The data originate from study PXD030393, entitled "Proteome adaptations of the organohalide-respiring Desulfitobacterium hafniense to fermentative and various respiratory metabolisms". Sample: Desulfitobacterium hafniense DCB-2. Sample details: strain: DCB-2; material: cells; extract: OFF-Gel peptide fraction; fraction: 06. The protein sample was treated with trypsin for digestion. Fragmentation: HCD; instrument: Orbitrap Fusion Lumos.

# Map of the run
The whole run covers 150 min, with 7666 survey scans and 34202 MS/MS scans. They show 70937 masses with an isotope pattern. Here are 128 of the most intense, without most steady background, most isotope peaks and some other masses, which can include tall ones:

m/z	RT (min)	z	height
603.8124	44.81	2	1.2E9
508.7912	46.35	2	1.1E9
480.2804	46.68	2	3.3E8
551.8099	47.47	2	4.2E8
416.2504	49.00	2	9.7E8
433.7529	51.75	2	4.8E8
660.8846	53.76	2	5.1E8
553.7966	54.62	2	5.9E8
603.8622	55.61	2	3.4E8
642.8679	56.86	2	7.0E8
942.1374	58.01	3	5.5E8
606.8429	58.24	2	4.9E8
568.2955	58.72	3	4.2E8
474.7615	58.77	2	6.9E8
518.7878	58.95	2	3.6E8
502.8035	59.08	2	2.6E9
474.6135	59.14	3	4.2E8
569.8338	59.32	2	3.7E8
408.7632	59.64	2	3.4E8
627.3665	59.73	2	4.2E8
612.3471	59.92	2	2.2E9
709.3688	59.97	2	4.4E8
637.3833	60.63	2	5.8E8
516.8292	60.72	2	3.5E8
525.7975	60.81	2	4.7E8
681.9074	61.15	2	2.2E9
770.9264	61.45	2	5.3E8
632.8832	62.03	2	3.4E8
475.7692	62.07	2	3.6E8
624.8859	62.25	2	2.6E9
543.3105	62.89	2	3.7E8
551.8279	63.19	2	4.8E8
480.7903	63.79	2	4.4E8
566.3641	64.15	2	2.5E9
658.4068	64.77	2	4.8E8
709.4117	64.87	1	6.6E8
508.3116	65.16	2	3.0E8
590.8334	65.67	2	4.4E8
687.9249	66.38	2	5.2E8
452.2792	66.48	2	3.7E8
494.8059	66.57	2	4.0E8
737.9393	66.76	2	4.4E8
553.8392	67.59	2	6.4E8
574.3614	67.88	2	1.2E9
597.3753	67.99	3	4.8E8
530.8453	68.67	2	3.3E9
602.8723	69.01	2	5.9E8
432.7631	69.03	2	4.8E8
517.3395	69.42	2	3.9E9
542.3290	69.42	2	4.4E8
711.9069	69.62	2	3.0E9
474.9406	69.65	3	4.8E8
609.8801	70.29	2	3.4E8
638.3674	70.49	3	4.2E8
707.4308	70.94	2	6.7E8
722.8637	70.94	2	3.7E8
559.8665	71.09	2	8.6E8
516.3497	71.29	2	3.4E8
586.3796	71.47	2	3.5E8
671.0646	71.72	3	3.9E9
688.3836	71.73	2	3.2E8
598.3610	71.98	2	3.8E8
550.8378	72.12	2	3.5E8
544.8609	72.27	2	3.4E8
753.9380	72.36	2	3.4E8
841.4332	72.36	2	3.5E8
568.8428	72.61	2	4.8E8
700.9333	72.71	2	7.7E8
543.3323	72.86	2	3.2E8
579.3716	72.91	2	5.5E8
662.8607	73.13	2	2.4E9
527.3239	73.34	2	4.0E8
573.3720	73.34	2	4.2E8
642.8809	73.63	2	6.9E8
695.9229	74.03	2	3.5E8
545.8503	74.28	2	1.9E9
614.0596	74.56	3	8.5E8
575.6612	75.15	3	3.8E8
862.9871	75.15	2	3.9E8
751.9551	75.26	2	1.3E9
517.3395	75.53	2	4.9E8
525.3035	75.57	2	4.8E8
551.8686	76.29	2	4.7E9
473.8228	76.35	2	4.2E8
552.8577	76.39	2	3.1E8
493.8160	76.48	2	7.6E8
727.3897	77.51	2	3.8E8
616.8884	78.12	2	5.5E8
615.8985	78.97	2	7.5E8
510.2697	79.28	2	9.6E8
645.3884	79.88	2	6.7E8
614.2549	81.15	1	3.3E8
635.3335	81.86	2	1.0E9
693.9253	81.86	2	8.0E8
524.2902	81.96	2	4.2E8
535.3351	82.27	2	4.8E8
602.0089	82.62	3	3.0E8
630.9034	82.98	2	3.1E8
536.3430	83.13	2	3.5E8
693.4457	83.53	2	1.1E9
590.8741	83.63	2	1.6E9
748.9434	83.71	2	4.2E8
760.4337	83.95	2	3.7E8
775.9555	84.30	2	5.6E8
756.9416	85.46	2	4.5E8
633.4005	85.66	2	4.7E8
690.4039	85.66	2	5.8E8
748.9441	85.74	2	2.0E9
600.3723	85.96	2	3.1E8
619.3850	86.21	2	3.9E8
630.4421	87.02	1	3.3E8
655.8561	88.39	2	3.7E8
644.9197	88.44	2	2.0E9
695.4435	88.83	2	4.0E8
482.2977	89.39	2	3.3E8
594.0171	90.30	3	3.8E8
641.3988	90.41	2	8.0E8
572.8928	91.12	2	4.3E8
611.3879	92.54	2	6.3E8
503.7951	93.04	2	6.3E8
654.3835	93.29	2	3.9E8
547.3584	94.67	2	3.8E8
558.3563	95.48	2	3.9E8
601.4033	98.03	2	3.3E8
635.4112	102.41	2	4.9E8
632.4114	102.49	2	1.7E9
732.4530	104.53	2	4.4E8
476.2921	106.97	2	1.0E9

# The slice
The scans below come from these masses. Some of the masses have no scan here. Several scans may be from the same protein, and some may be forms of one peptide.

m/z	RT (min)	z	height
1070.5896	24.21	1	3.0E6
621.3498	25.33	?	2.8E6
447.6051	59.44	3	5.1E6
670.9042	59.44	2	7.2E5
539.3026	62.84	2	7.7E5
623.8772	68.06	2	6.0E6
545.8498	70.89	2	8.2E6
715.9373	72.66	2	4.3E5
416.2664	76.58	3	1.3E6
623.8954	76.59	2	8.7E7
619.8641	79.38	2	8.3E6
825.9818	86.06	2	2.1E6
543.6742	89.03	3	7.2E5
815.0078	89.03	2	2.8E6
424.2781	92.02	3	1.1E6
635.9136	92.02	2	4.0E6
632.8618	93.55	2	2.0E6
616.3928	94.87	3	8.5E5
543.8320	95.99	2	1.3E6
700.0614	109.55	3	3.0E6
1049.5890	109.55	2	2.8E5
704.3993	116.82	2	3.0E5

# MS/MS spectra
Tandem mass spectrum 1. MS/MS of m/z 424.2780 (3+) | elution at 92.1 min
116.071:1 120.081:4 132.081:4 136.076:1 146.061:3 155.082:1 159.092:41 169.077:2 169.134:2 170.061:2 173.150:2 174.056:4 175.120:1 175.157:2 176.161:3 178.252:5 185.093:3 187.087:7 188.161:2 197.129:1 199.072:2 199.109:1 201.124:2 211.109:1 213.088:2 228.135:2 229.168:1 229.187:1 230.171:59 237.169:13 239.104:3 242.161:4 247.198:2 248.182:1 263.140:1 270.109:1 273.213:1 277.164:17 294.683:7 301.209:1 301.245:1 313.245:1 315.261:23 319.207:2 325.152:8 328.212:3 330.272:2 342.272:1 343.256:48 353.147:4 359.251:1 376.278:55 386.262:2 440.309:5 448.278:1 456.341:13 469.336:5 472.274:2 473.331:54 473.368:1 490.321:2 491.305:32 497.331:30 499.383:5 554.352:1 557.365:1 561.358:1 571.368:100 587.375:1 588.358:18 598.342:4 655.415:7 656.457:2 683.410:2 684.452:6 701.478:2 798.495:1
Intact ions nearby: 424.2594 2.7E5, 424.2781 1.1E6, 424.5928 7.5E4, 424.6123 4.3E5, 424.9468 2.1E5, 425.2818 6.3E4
Top candidate: [TMT6plex]-ILDINPK[TMT6plex]
Confidence: 0.98
From: UBA/THIF-type NAD/FAD binding protein (Dhaf_1368, B8G2A6)
Fragment assignments: 228.135 int IN, 230.171 tag ion, 237.169 y2++, 315.261 a1, 343.256 b1, 359.251 y1-NH3, 376.278 y1, 456.341 b2, 473.331 y2, 571.368 b3, 587.375 y3, 656.457 a4, 684.452 b4, 798.495 b5

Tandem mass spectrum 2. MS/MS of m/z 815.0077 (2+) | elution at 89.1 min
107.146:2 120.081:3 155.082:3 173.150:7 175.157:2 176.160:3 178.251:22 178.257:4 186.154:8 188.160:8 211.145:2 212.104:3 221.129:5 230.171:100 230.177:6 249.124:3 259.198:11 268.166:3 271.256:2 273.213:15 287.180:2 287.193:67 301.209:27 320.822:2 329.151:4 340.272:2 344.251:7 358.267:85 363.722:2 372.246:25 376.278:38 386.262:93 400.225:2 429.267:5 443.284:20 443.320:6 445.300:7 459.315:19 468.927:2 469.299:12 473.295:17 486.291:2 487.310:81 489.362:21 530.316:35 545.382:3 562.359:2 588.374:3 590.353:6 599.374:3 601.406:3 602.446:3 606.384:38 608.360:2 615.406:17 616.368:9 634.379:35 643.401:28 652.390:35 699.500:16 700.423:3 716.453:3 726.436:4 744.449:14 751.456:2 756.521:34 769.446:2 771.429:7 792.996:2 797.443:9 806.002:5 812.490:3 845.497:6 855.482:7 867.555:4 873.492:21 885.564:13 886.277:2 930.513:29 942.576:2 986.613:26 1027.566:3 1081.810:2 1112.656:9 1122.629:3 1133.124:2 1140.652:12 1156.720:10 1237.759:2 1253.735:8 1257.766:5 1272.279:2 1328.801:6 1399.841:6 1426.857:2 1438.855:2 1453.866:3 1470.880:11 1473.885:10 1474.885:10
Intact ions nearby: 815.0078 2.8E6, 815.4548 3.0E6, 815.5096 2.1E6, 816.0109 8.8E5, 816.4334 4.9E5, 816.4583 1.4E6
Top candidate: [TMT6plex]-AATGITEGPLLK[TMT6plex]
Confidence: 0.99
From: Fructose-1,6-bisphosphatase (Dhaf_4837, B8FZ80)
Fragment assignments: 230.171 tag ion, 268.166 int GPL, 273.213 a1, 301.209 b1, 344.251 a2, 358.267 y1-H2O, 372.246 b2, 376.278 y1, 443.284 y6++, 445.300 a3, 473.295 b3, 489.362 y2, 530.316 b4, 602.446 y3, 615.406 a5, 643.401 b5, 699.500 y4, 716.453 a6, 726.436 b6-H2O, 744.449 b6, 756.521 y5, 806.002 p-H2O++, 845.497 a7, 855.482 b7-H2O, 867.555 y6-H2O, 873.492 b7, 885.564 y6, 930.513 b8, 986.613 y7, 1027.566 b9, 1112.656 a10, 1140.652 b10, 1156.720 y9, 1253.735 b11, 1257.766 y10, 1328.801 y11

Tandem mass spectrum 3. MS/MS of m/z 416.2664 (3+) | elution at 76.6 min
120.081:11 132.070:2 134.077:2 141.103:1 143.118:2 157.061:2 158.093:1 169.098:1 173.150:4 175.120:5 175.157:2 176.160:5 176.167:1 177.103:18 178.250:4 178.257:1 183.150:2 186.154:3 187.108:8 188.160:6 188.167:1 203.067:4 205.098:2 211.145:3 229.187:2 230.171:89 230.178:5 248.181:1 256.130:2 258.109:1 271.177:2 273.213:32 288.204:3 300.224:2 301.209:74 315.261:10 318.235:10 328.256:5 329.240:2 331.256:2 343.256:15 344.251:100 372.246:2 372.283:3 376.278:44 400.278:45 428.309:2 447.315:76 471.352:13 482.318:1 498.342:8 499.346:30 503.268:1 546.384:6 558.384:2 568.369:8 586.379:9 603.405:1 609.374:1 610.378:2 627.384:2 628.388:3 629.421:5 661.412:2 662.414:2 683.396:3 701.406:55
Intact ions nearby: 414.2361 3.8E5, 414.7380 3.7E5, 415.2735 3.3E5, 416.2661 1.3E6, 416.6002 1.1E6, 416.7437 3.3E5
Top candidate: [TMT6plex]-LGVSDVAK[TMT6plex]
Confidence: 0.99
From: Fructose-1,6-bisphosphatase (Dhaf_4837, B8FZ80)
Fragment assignments: 169.098 int VS-H2O, 187.108 int VS, 203.067 int SD, 230.171 tag ion, 315.261 a1, 343.256 b1, 372.283 a2, 376.278 y1, 400.278 b2, 447.315 y2, 471.352 a3, 499.346 b3, 546.384 y3, 558.384 a4, 568.369 b4-H2O, 586.379 b4, 661.412 y4, 683.396 b5-H2O, 701.406 b5

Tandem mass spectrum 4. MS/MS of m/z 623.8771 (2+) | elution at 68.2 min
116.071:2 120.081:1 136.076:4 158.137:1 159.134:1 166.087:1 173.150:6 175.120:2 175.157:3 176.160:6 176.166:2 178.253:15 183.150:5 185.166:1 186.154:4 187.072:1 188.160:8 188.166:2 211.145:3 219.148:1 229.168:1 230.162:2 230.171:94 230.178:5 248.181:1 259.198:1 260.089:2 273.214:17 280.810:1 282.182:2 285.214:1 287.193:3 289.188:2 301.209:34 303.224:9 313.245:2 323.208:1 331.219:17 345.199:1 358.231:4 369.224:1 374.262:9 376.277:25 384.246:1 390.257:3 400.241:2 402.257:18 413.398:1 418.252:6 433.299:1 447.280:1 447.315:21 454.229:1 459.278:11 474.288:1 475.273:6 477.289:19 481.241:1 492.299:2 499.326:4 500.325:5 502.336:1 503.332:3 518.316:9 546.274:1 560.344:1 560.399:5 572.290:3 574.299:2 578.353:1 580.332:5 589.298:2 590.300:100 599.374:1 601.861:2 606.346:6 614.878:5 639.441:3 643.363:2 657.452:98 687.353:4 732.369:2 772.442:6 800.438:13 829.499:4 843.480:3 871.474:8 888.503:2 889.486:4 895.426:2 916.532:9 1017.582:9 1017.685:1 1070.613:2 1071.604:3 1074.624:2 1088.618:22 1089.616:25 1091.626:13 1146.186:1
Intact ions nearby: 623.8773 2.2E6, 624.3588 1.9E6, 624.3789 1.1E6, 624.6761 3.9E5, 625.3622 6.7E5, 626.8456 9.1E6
Top candidate: [TMT6plex]-TSGDPLAK[TMT6plex]
Confidence: 0.99
From: UBA/THIF-type NAD/FAD binding protein (Dhaf_1368, B8G2A6)
Fragment assignments: 183.150 int PL-CO, 211.145 int PL, 230.171 tag ion, 260.089 int SGD, 282.182 int PLA, 303.224 a1, 331.219 b1, 376.277 y1, 390.257 a2, 400.241 b2-H2O, 418.252 b2, 447.280 a3, 447.315 y2, 475.273 b3, 560.399 y3, 572.290 b4-H2O, 590.300 b4, 639.441 y4-H2O, 657.452 y4, 687.353 b5, 772.442 a6, 800.438 b6, 829.499 y6, 843.480 a7, 871.474 b7, 916.532 y7

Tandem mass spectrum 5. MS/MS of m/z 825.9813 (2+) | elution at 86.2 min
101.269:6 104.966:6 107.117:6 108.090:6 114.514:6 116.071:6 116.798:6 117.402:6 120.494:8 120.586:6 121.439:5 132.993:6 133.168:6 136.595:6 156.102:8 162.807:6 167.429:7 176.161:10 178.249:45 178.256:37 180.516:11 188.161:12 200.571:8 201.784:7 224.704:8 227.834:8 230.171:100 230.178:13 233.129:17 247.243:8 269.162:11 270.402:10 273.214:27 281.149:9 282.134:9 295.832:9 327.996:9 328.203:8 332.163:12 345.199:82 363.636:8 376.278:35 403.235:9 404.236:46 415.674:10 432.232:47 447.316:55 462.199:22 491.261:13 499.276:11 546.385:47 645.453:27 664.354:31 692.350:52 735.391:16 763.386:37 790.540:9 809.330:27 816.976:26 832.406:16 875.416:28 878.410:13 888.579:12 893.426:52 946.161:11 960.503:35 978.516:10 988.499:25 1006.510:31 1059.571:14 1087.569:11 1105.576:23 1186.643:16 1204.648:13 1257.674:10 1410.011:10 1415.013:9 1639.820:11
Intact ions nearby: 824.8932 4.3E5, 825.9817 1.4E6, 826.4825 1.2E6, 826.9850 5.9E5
Top candidate: unidentified

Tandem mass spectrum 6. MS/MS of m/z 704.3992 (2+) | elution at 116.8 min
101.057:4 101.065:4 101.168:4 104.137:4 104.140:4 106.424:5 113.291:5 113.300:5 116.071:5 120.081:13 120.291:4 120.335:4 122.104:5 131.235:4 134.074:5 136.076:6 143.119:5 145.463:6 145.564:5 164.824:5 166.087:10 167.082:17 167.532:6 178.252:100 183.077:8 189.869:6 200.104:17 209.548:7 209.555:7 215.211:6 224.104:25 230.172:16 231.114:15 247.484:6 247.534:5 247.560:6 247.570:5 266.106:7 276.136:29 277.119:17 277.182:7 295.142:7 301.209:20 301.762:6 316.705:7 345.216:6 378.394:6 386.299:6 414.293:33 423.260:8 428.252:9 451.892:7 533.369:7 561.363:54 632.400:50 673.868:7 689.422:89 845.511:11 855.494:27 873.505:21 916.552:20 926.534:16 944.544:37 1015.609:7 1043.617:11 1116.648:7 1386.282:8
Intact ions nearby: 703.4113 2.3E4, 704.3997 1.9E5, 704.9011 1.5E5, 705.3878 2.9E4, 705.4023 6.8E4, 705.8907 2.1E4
Top candidate: [TMT6plex]-ALFAGPSAVAQF
Confidence: 0.99
From: TRAP transporter solute receptor, TAXI family (Dhaf_0619, B8FV39)
Fragment assignments: 120.081 immonium F, 166.087 y1, 200.104 int AQ, 230.172 tag ion, 276.136 y2-H2O, 277.119 y2-NH3, 301.209 b1, 386.299 a2, 414.293 b2, 533.369 a3, 561.363 b3, 632.400 b4, 689.422 b5, 845.511 a7, 855.494 b7-H2O, 873.505 b7, 916.552 a8, 926.534 b8-H2O, 944.544 b8, 1043.617 b9

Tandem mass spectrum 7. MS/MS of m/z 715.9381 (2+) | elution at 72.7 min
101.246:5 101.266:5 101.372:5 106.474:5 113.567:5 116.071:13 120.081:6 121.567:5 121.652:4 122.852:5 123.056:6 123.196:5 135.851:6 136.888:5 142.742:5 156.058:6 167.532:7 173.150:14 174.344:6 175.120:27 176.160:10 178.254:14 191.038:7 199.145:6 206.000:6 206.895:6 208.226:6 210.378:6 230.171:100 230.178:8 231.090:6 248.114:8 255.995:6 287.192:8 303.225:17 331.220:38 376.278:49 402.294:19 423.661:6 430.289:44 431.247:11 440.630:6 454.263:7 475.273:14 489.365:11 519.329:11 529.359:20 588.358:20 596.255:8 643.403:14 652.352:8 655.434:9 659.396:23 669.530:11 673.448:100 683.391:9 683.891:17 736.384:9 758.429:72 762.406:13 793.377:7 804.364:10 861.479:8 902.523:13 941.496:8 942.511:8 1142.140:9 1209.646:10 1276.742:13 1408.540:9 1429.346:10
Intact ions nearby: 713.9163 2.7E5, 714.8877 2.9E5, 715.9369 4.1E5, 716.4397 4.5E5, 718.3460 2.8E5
Top candidate: [TMT6plex]-TVVNDPSLK[TMT6plex]
Confidence: 0.99
From: DUF1694 domain-containing protein (Dhaf_4210, B8FTX5)
Fragment assignments: 199.145 int VV, 230.171 tag ion, 303.225 a1, 331.220 b1, 376.278 y1, 402.294 a2, 430.289 b2, 489.365 y2, 529.359 b3, 643.403 b4, 655.434 y4-H2O, 673.448 y4, 758.429 b5, 902.523 y6, 942.511 b7

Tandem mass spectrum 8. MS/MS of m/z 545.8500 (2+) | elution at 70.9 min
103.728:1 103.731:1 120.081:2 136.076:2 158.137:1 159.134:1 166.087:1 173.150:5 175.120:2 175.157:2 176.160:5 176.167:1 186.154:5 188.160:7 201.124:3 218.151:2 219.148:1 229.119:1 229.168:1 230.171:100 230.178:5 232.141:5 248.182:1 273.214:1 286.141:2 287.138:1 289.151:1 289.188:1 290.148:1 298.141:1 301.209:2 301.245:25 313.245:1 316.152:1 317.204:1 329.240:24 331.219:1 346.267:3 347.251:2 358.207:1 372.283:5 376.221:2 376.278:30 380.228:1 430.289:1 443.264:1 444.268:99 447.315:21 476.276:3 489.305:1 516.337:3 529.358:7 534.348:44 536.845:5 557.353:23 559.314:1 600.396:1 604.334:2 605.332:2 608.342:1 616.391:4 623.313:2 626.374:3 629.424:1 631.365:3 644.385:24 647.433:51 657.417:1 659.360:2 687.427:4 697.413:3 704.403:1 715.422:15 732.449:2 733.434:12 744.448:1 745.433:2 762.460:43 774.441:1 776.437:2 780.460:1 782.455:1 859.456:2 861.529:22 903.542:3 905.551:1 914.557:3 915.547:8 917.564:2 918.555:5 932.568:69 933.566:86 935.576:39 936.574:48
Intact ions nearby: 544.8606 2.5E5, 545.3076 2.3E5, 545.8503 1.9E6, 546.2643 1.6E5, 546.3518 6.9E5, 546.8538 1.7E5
Top candidate: unassigned

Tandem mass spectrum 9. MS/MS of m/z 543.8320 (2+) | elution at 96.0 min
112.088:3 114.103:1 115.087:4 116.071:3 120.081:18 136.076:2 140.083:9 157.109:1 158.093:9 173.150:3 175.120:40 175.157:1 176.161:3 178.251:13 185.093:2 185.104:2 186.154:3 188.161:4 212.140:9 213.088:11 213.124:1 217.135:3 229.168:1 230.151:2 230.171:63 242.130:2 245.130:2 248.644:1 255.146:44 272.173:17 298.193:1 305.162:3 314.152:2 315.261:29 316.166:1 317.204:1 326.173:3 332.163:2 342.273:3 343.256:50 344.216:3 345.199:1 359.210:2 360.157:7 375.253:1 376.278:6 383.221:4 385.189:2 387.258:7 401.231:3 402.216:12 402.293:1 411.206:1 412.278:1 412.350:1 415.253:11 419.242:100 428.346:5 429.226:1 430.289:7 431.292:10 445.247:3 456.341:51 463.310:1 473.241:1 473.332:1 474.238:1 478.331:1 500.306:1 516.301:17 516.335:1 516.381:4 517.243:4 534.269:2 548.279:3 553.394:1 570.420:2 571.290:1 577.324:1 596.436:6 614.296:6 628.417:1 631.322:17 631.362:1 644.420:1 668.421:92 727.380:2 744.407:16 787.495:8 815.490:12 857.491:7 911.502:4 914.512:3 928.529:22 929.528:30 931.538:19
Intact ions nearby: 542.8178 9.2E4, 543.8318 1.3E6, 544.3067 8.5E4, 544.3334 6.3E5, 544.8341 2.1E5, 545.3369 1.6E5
Top candidate: [TMT6plex]-ILPDFPR
Confidence: 0.99
From: tRNA 5-hydroxyuridine methyltransferase (trmR, B8FVJ4)
Fragment assignments: 112.088 immonium R-NH3, 120.081 immonium F, 157.109 y1-H2O, 158.093 y1-NH3, 175.120 y1, 185.093 int PD-CO, 213.088 int PD, 217.135 int FP-CO, 230.171 tag ion, 245.130 int FP, 255.146 y2-NH3, 272.173 y2, 315.261 a1, 316.166 y5++, 326.173 int LPD, 343.256 b1, 360.157 int PDF, 401.231 y3-H2O, 402.216 y3-NH3, 419.242 y3, 428.346 a2, 456.341 b2, 473.241 int LPDF, 517.243 y4-NH3, 534.269 y4, 553.394 b3, 614.296 y5-NH3, 631.322 y5, 668.421 b4, 727.380 y6-NH3, 744.407 y6, 787.495 a5, 815.490 b5

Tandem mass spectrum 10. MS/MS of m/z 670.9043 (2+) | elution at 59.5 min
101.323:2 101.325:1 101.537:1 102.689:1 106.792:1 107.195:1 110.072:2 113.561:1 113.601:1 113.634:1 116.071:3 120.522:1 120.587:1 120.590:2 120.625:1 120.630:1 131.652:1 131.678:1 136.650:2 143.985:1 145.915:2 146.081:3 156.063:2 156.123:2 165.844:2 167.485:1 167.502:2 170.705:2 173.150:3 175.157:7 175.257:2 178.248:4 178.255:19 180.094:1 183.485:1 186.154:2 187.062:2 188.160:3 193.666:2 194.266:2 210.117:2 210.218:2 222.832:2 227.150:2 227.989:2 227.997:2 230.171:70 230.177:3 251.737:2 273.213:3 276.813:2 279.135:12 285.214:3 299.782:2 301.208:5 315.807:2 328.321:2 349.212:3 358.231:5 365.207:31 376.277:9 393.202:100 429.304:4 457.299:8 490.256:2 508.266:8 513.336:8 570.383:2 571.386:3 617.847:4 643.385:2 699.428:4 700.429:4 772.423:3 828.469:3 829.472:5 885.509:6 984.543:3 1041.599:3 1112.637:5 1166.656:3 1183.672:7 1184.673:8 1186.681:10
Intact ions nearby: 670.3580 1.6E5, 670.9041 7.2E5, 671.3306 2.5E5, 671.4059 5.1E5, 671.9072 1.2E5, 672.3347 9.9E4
Top candidate: [TMT6plex]-AGVIEEHK[TMT6plex]
Confidence: 0.80
From: Aminomethyltransferase (gcvT, B8FT33), if the peptide is right
Fragment assignments: 110.072 immonium H, 230.171 tag ion, 273.213 a1, 301.208 b1, 358.231 b2, 376.277 y1, 429.304 a3, 457.299 b3, 513.336 y2, 570.383 b4, 699.428 b5, 828.469 b6

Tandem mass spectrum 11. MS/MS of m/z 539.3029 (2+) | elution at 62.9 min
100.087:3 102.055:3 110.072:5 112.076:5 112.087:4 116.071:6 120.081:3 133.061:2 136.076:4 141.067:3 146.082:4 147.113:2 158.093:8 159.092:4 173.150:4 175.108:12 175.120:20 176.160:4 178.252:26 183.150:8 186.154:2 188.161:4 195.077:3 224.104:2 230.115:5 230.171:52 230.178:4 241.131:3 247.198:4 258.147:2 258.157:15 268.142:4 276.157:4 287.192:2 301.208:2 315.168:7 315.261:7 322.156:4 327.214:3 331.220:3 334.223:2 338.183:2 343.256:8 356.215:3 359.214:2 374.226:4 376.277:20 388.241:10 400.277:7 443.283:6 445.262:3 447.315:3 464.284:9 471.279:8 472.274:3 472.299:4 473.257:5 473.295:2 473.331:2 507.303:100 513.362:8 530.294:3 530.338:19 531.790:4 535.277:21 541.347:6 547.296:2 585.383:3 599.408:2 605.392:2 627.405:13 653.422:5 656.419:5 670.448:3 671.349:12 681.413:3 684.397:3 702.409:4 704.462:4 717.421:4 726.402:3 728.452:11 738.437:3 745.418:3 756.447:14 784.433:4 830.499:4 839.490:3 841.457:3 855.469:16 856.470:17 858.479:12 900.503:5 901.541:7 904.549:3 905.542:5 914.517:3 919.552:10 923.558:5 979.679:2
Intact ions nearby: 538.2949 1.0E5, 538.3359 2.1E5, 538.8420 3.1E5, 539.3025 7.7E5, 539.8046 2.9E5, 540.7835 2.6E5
Top candidate: [TMT6plex]-IGLNEM[Oxidation]R
Confidence: 0.90
From: tRNA-dihydrouridine synthase (Dhaf_0161, B8FZE6)
Fragment assignments: 102.055 immonium E, 112.087 immonium R-NH3, 158.093 y1-NH3, 175.120 y1, 230.171 tag ion, 258.157 y2-CH4SO, 315.261 a1, 322.156 y2, 343.256 b1, 400.277 b2, 507.303 p-CH4SO++, 513.362 b3, 530.294 p-H2O++, 599.408 a4, 627.405 b4, 671.349 y6-CH4SO, 728.452 a5, 738.437 b5-H2O, 756.447 b5, 839.490 b6-CH4SO

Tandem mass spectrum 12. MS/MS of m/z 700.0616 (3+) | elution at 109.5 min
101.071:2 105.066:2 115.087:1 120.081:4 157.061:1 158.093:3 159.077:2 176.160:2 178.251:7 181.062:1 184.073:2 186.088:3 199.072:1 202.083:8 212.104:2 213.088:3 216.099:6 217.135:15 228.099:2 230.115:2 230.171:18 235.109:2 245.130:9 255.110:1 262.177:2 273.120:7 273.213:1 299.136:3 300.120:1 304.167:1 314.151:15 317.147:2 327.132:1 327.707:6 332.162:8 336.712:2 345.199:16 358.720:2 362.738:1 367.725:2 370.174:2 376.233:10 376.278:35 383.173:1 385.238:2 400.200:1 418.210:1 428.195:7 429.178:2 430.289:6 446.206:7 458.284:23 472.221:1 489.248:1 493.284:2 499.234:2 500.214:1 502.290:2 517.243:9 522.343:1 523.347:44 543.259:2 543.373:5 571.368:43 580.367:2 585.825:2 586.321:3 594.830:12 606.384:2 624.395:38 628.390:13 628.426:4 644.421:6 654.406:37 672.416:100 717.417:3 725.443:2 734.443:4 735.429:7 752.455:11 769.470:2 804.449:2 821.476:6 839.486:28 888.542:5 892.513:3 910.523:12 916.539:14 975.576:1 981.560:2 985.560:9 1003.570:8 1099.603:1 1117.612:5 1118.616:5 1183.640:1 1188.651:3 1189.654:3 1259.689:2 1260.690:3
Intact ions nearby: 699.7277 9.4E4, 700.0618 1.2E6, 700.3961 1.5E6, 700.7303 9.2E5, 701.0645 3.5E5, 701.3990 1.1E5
Top candidate: [TMT6plex]-DLLTPFSNAASQTFK[TMT6plex]
Confidence: 0.99
From: CheC domain protein (Dhaf_2263, B8FST3)
Fragment assignments: 101.071 immonium Q, 120.081 immonium F, 158.093 int NA-CO, 159.077 int AS, 184.073 int SN-H2O, 186.088 int NA, 202.083 int SN, 212.104 int QT-H2O, 216.099 int SQ, 217.135 int PF-CO, 230.115 int QT, 230.171 tag ion, 235.109 int FS, 245.130 int PF, 255.110 int SNA-H2O, 262.177 y2++, 273.120 int SNA, 299.136 int SQT-H2O, 314.151 int PFS-H2O, 317.147 int SQT, 332.162 int PFS, 345.199 b1, 367.725 y4-H2O++, 376.278 y1, 430.289 a2, 446.206 int PFSN, 458.284 b2, 517.243 int PFSNA, 523.347 y2, 543.373 a3, 571.368 b3, 606.384 y3-H2O, 624.395 y3, 644.421 a4, 654.406 b4-H2O, 672.416 b4, 734.443 y4-H2O, 735.429 y4-NH3, 752.455 y4, 769.470 b5, 821.476 y5-H2O, 839.486 y5, 888.542 a6, 892.513 y6-H2O, 910.523 y6, 916.539 b6, 975.576 a7, 981.560 y7, 985.560 b7-H2O, 1003.570 b7, 1099.603 b8-H2O, 1117.612 b8, 1118.616 b8 M+1, 1188.651 b9, 1189.654 b9 M+1, 1259.689 b10, 1260.690 b10 M+1

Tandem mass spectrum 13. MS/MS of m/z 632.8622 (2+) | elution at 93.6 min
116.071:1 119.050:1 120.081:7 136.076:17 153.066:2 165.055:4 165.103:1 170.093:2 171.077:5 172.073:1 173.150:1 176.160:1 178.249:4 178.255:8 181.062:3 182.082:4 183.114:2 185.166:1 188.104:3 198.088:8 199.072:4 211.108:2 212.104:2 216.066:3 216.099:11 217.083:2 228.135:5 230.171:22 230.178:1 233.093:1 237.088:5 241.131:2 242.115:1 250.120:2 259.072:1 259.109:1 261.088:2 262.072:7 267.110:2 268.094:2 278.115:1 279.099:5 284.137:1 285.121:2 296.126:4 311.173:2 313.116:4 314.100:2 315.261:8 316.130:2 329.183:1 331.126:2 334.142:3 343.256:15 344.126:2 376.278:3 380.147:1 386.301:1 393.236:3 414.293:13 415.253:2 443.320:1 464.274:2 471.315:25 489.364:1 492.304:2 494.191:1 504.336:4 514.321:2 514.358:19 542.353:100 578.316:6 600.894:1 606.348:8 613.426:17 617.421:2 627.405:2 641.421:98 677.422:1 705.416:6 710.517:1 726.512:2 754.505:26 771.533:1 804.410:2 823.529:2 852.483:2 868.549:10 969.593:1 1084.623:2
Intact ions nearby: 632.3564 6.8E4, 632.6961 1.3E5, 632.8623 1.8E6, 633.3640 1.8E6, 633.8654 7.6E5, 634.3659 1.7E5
Top candidate: [TMT6plex]-IAGAVINTNY
Confidence: 0.99
From: Lipoprotein (Dhaf_1485, B8FP12)
Fragment assignments: 136.076 immonium Y, 182.082 y1, 188.104 int NT-CO, 198.088 int NT-H2O, 216.099 int NT, 228.135 int IN, 230.171 tag ion, 278.115 y2-H2O, 279.099 y2-NH3, 296.126 y2, 311.173 int INT-H2O, 315.261 a1, 329.183 int INT, 343.256 b1, 380.147 y3-NH3, 386.301 a2, 414.293 b2, 443.320 a3, 471.315 b3, 494.191 y4-NH3, 514.358 a4, 542.353 b4, 613.426 a5, 641.421 b5, 726.512 a6, 754.505 b6, 868.549 b7, 969.593 b8

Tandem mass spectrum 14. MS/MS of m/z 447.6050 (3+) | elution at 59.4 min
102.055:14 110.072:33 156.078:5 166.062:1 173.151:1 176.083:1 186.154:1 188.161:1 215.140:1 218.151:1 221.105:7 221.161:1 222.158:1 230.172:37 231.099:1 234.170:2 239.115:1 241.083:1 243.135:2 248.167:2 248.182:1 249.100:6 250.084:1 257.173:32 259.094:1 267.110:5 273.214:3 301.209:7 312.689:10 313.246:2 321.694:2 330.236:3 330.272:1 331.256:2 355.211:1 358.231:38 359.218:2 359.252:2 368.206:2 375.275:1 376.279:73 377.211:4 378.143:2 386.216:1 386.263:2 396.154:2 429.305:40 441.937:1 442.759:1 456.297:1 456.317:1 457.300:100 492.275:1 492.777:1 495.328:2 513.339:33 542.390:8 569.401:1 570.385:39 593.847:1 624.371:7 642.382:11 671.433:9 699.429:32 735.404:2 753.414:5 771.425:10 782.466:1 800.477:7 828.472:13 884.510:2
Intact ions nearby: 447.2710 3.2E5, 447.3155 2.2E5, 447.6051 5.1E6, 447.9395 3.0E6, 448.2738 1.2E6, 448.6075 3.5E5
Top candidate: [TMT6plex]-AGVIEEHK[TMT6plex]
Confidence: 0.99
From: Aminomethyltransferase (gcvT, B8FT33)
Fragment assignments: 102.055 immonium E, 110.072 immonium H, 215.140 int IE-CO, 230.172 tag ion, 231.099 int EE-CO, 239.115 int EH-CO, 241.083 int EE-H2O, 243.135 int IE, 249.100 int EH-H2O, 257.173 y2++, 259.094 int EE, 267.110 int EH, 273.214 a1, 301.209 b1, 312.689 y3-H2O++, 321.694 y3++, 330.236 a2, 358.231 b2, 359.252 y1-NH3, 376.279 y1, 377.211 y4-H2O++, 378.143 int EEH-H2O, 386.216 y4++, 396.154 int EEH, 429.305 a3, 442.759 y5++, 457.300 b3, 495.328 y2-H2O, 513.339 y2, 542.390 a4, 570.385 b4, 624.371 y3-H2O, 642.382 y3, 671.433 a5, 699.429 b5, 753.414 y4-H2O, 771.425 y4, 800.477 a6, 828.472 b6, 884.510 y5

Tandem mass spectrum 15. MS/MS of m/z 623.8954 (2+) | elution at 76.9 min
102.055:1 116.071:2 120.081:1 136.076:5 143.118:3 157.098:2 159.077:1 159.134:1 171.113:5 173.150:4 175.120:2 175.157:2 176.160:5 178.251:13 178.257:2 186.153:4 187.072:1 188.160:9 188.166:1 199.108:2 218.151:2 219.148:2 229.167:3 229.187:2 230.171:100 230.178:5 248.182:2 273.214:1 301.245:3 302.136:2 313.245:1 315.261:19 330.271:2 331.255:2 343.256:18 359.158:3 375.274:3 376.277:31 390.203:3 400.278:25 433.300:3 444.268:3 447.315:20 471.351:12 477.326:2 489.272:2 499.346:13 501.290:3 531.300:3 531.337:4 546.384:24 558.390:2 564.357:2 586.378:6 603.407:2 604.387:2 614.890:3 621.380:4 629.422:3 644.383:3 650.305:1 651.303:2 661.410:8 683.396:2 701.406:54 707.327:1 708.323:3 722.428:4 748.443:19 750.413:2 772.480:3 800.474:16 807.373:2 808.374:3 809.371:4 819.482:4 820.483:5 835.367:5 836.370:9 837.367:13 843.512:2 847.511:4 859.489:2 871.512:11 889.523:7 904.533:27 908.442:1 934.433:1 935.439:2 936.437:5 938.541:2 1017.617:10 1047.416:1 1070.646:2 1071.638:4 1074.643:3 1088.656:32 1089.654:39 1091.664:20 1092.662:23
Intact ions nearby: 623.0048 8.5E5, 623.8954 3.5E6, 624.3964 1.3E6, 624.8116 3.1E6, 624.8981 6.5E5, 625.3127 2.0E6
The same neutral mass as scan 3, at another charge and at about the same time. Recurring here: scan 3's b2, b3, b4, b5, y1, y2, y3 and y4.
Top candidate: [TMT6plex]-LGVSDVAK[TMT6plex]
Confidence: 0.99
From: Fructose-1,6-bisphosphatase (Dhaf_4837, B8FZ80)
Fragment assignments: 143.118 int VA-CO, 157.098 int GV, 171.113 int VA, 230.171 tag ion, 302.136 int VSD, 315.261 a1, 343.256 b1, 359.158 int GVSD, 376.277 y1, 400.278 b2, 447.315 y2, 471.351 a3, 499.346 b3, 546.384 y3, 586.378 b4, 614.890 p-H2O++, 644.383 y4-NH3, 661.410 y4, 683.396 b5-H2O, 701.406 b5, 748.443 y5, 772.480 a6, 800.474 b6, 843.512 a7, 847.511 y6, 871.512 b7, 904.533 y7

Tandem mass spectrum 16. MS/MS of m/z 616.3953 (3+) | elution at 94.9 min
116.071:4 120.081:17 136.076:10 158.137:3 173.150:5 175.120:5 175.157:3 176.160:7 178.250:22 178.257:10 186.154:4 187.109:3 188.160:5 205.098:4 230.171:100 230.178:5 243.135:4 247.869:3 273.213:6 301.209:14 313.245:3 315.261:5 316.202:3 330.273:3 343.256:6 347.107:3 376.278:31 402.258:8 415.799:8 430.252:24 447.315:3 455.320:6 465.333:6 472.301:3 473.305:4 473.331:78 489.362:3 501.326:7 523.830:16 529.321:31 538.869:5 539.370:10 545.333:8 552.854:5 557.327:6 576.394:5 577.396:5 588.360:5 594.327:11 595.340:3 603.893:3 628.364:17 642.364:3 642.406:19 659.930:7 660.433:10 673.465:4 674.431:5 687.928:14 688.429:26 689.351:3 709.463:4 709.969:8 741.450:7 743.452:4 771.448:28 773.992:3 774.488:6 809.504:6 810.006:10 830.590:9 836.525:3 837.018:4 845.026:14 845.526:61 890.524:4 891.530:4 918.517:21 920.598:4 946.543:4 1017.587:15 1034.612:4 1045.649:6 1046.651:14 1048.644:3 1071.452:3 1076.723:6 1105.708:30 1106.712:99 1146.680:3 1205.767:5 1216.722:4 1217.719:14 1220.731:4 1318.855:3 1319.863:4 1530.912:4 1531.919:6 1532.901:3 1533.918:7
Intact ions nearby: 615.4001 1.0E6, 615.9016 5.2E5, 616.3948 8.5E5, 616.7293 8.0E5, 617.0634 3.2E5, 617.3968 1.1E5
Top candidate: [TMT6plex]-AEVLEFVK[TMT6plex]PK[TMT6plex]
Confidence: 0.99
From: Lipoprotein (Dhaf_1485, B8FP12)
Fragment assignments: 120.081 immonium F, 230.171 tag ion, 273.213 a1, 301.209 b1, 376.278 y1, 402.258 a2, 415.799 y3++, 430.252 b2, 455.320 y2-H2O, 465.333 y4++, 473.331 y2, 501.326 a3, 529.321 b3, 538.869 y5++, 642.406 b4, 659.930 y7++, 660.433 y7++ M+1, 687.928 b8++, 709.463 y8++, 743.452 a5, 771.448 b5, 773.992 y9++, 774.488 y9++ M+1, 830.590 y3, 890.524 a6, 891.530 a6 M+1, 918.517 b6, 1017.587 b7, 1076.723 y5, 1205.767 y6, 1318.855 y7, 1319.863 y7 M+1

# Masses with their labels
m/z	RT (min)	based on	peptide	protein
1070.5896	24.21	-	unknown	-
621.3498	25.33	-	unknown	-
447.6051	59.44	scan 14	[TMT6plex]-AGVIEEHK[TMT6plex]	gcvT
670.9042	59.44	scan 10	[TMT6plex]-AGVIEEHK[TMT6plex] (uncertain)	gcvT, if the peptide is right
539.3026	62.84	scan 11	[TMT6plex]-IGLNEM[Oxidation]R	tRNA-dihydrouridine synthase (B8FZE6)
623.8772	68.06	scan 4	[TMT6plex]-TSGDPLAK[TMT6plex]	UBA/THIF-type NAD/FAD binding protein (B8G2A6)
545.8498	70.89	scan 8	unknown	-
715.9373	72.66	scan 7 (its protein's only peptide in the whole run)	[TMT6plex]-TVVNDPSLK[TMT6plex]	DUF1694 domain-containing protein (B8FTX5) (rests on one peptide)
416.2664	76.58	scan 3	[TMT6plex]-LGVSDVAK[TMT6plex]	Fructose-1,6-bisphosphatase (B8FZ80)
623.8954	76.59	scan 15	[TMT6plex]-LGVSDVAK[TMT6plex]	Fructose-1,6-bisphosphatase (B8FZ80)
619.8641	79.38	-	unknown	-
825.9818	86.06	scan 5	unknown	-
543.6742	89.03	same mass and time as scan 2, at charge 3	[TMT6plex]-AATGITEGPLLK[TMT6plex]	Fructose-1,6-bisphosphatase (B8FZ80)
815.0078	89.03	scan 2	[TMT6plex]-AATGITEGPLLK[TMT6plex]	Fructose-1,6-bisphosphatase (B8FZ80)
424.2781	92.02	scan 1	[TMT6plex]-ILDINPK[TMT6plex]	UBA/THIF-type NAD/FAD binding protein (B8G2A6)
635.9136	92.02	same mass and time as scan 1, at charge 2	[TMT6plex]-ILDINPK[TMT6plex]	UBA/THIF-type NAD/FAD binding protein (B8G2A6)
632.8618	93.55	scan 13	[TMT6plex]-IAGAVINTNY	Lipoprotein (B8FP12)
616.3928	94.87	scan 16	[TMT6plex]-AEVLEFVK[TMT6plex]PK[TMT6plex]	Lipoprotein (B8FP12)
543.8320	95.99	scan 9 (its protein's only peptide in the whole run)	[TMT6plex]-ILPDFPR	trmR (rests on one peptide)
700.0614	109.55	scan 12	[TMT6plex]-DLLTPFSNAASQTFK[TMT6plex]	CheC domain protein (B8FST3)
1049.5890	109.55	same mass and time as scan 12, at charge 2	[TMT6plex]-DLLTPFSNAASQTFK[TMT6plex]	CheC domain protein (B8FST3)
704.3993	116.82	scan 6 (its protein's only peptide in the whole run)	[TMT6plex]-ALFAGPSAVAQF	TRAP transporter solute receptor, TAXI family (B8FV39) (rests on one peptide)

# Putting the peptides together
- Scans 1 and 4: 2 peptides of UBA/THIF-type NAD/FAD binding protein (Dhaf_1368, B8G2A6). These scans cover residues 85-91 and 164-171 of its 255 residues.
- Scans 2, 3 and 15: 2 peptides of Fructose-1,6-bisphosphatase (Dhaf_4837, B8FZ80). These scans cover residues 252-259 and 275-286 of its 330 residues.
- Scans 13 and 16: 2 peptides of Lipoprotein (Dhaf_1485, B8FP12). These scans cover residues 55-64 and 206-215 of its 281 residues.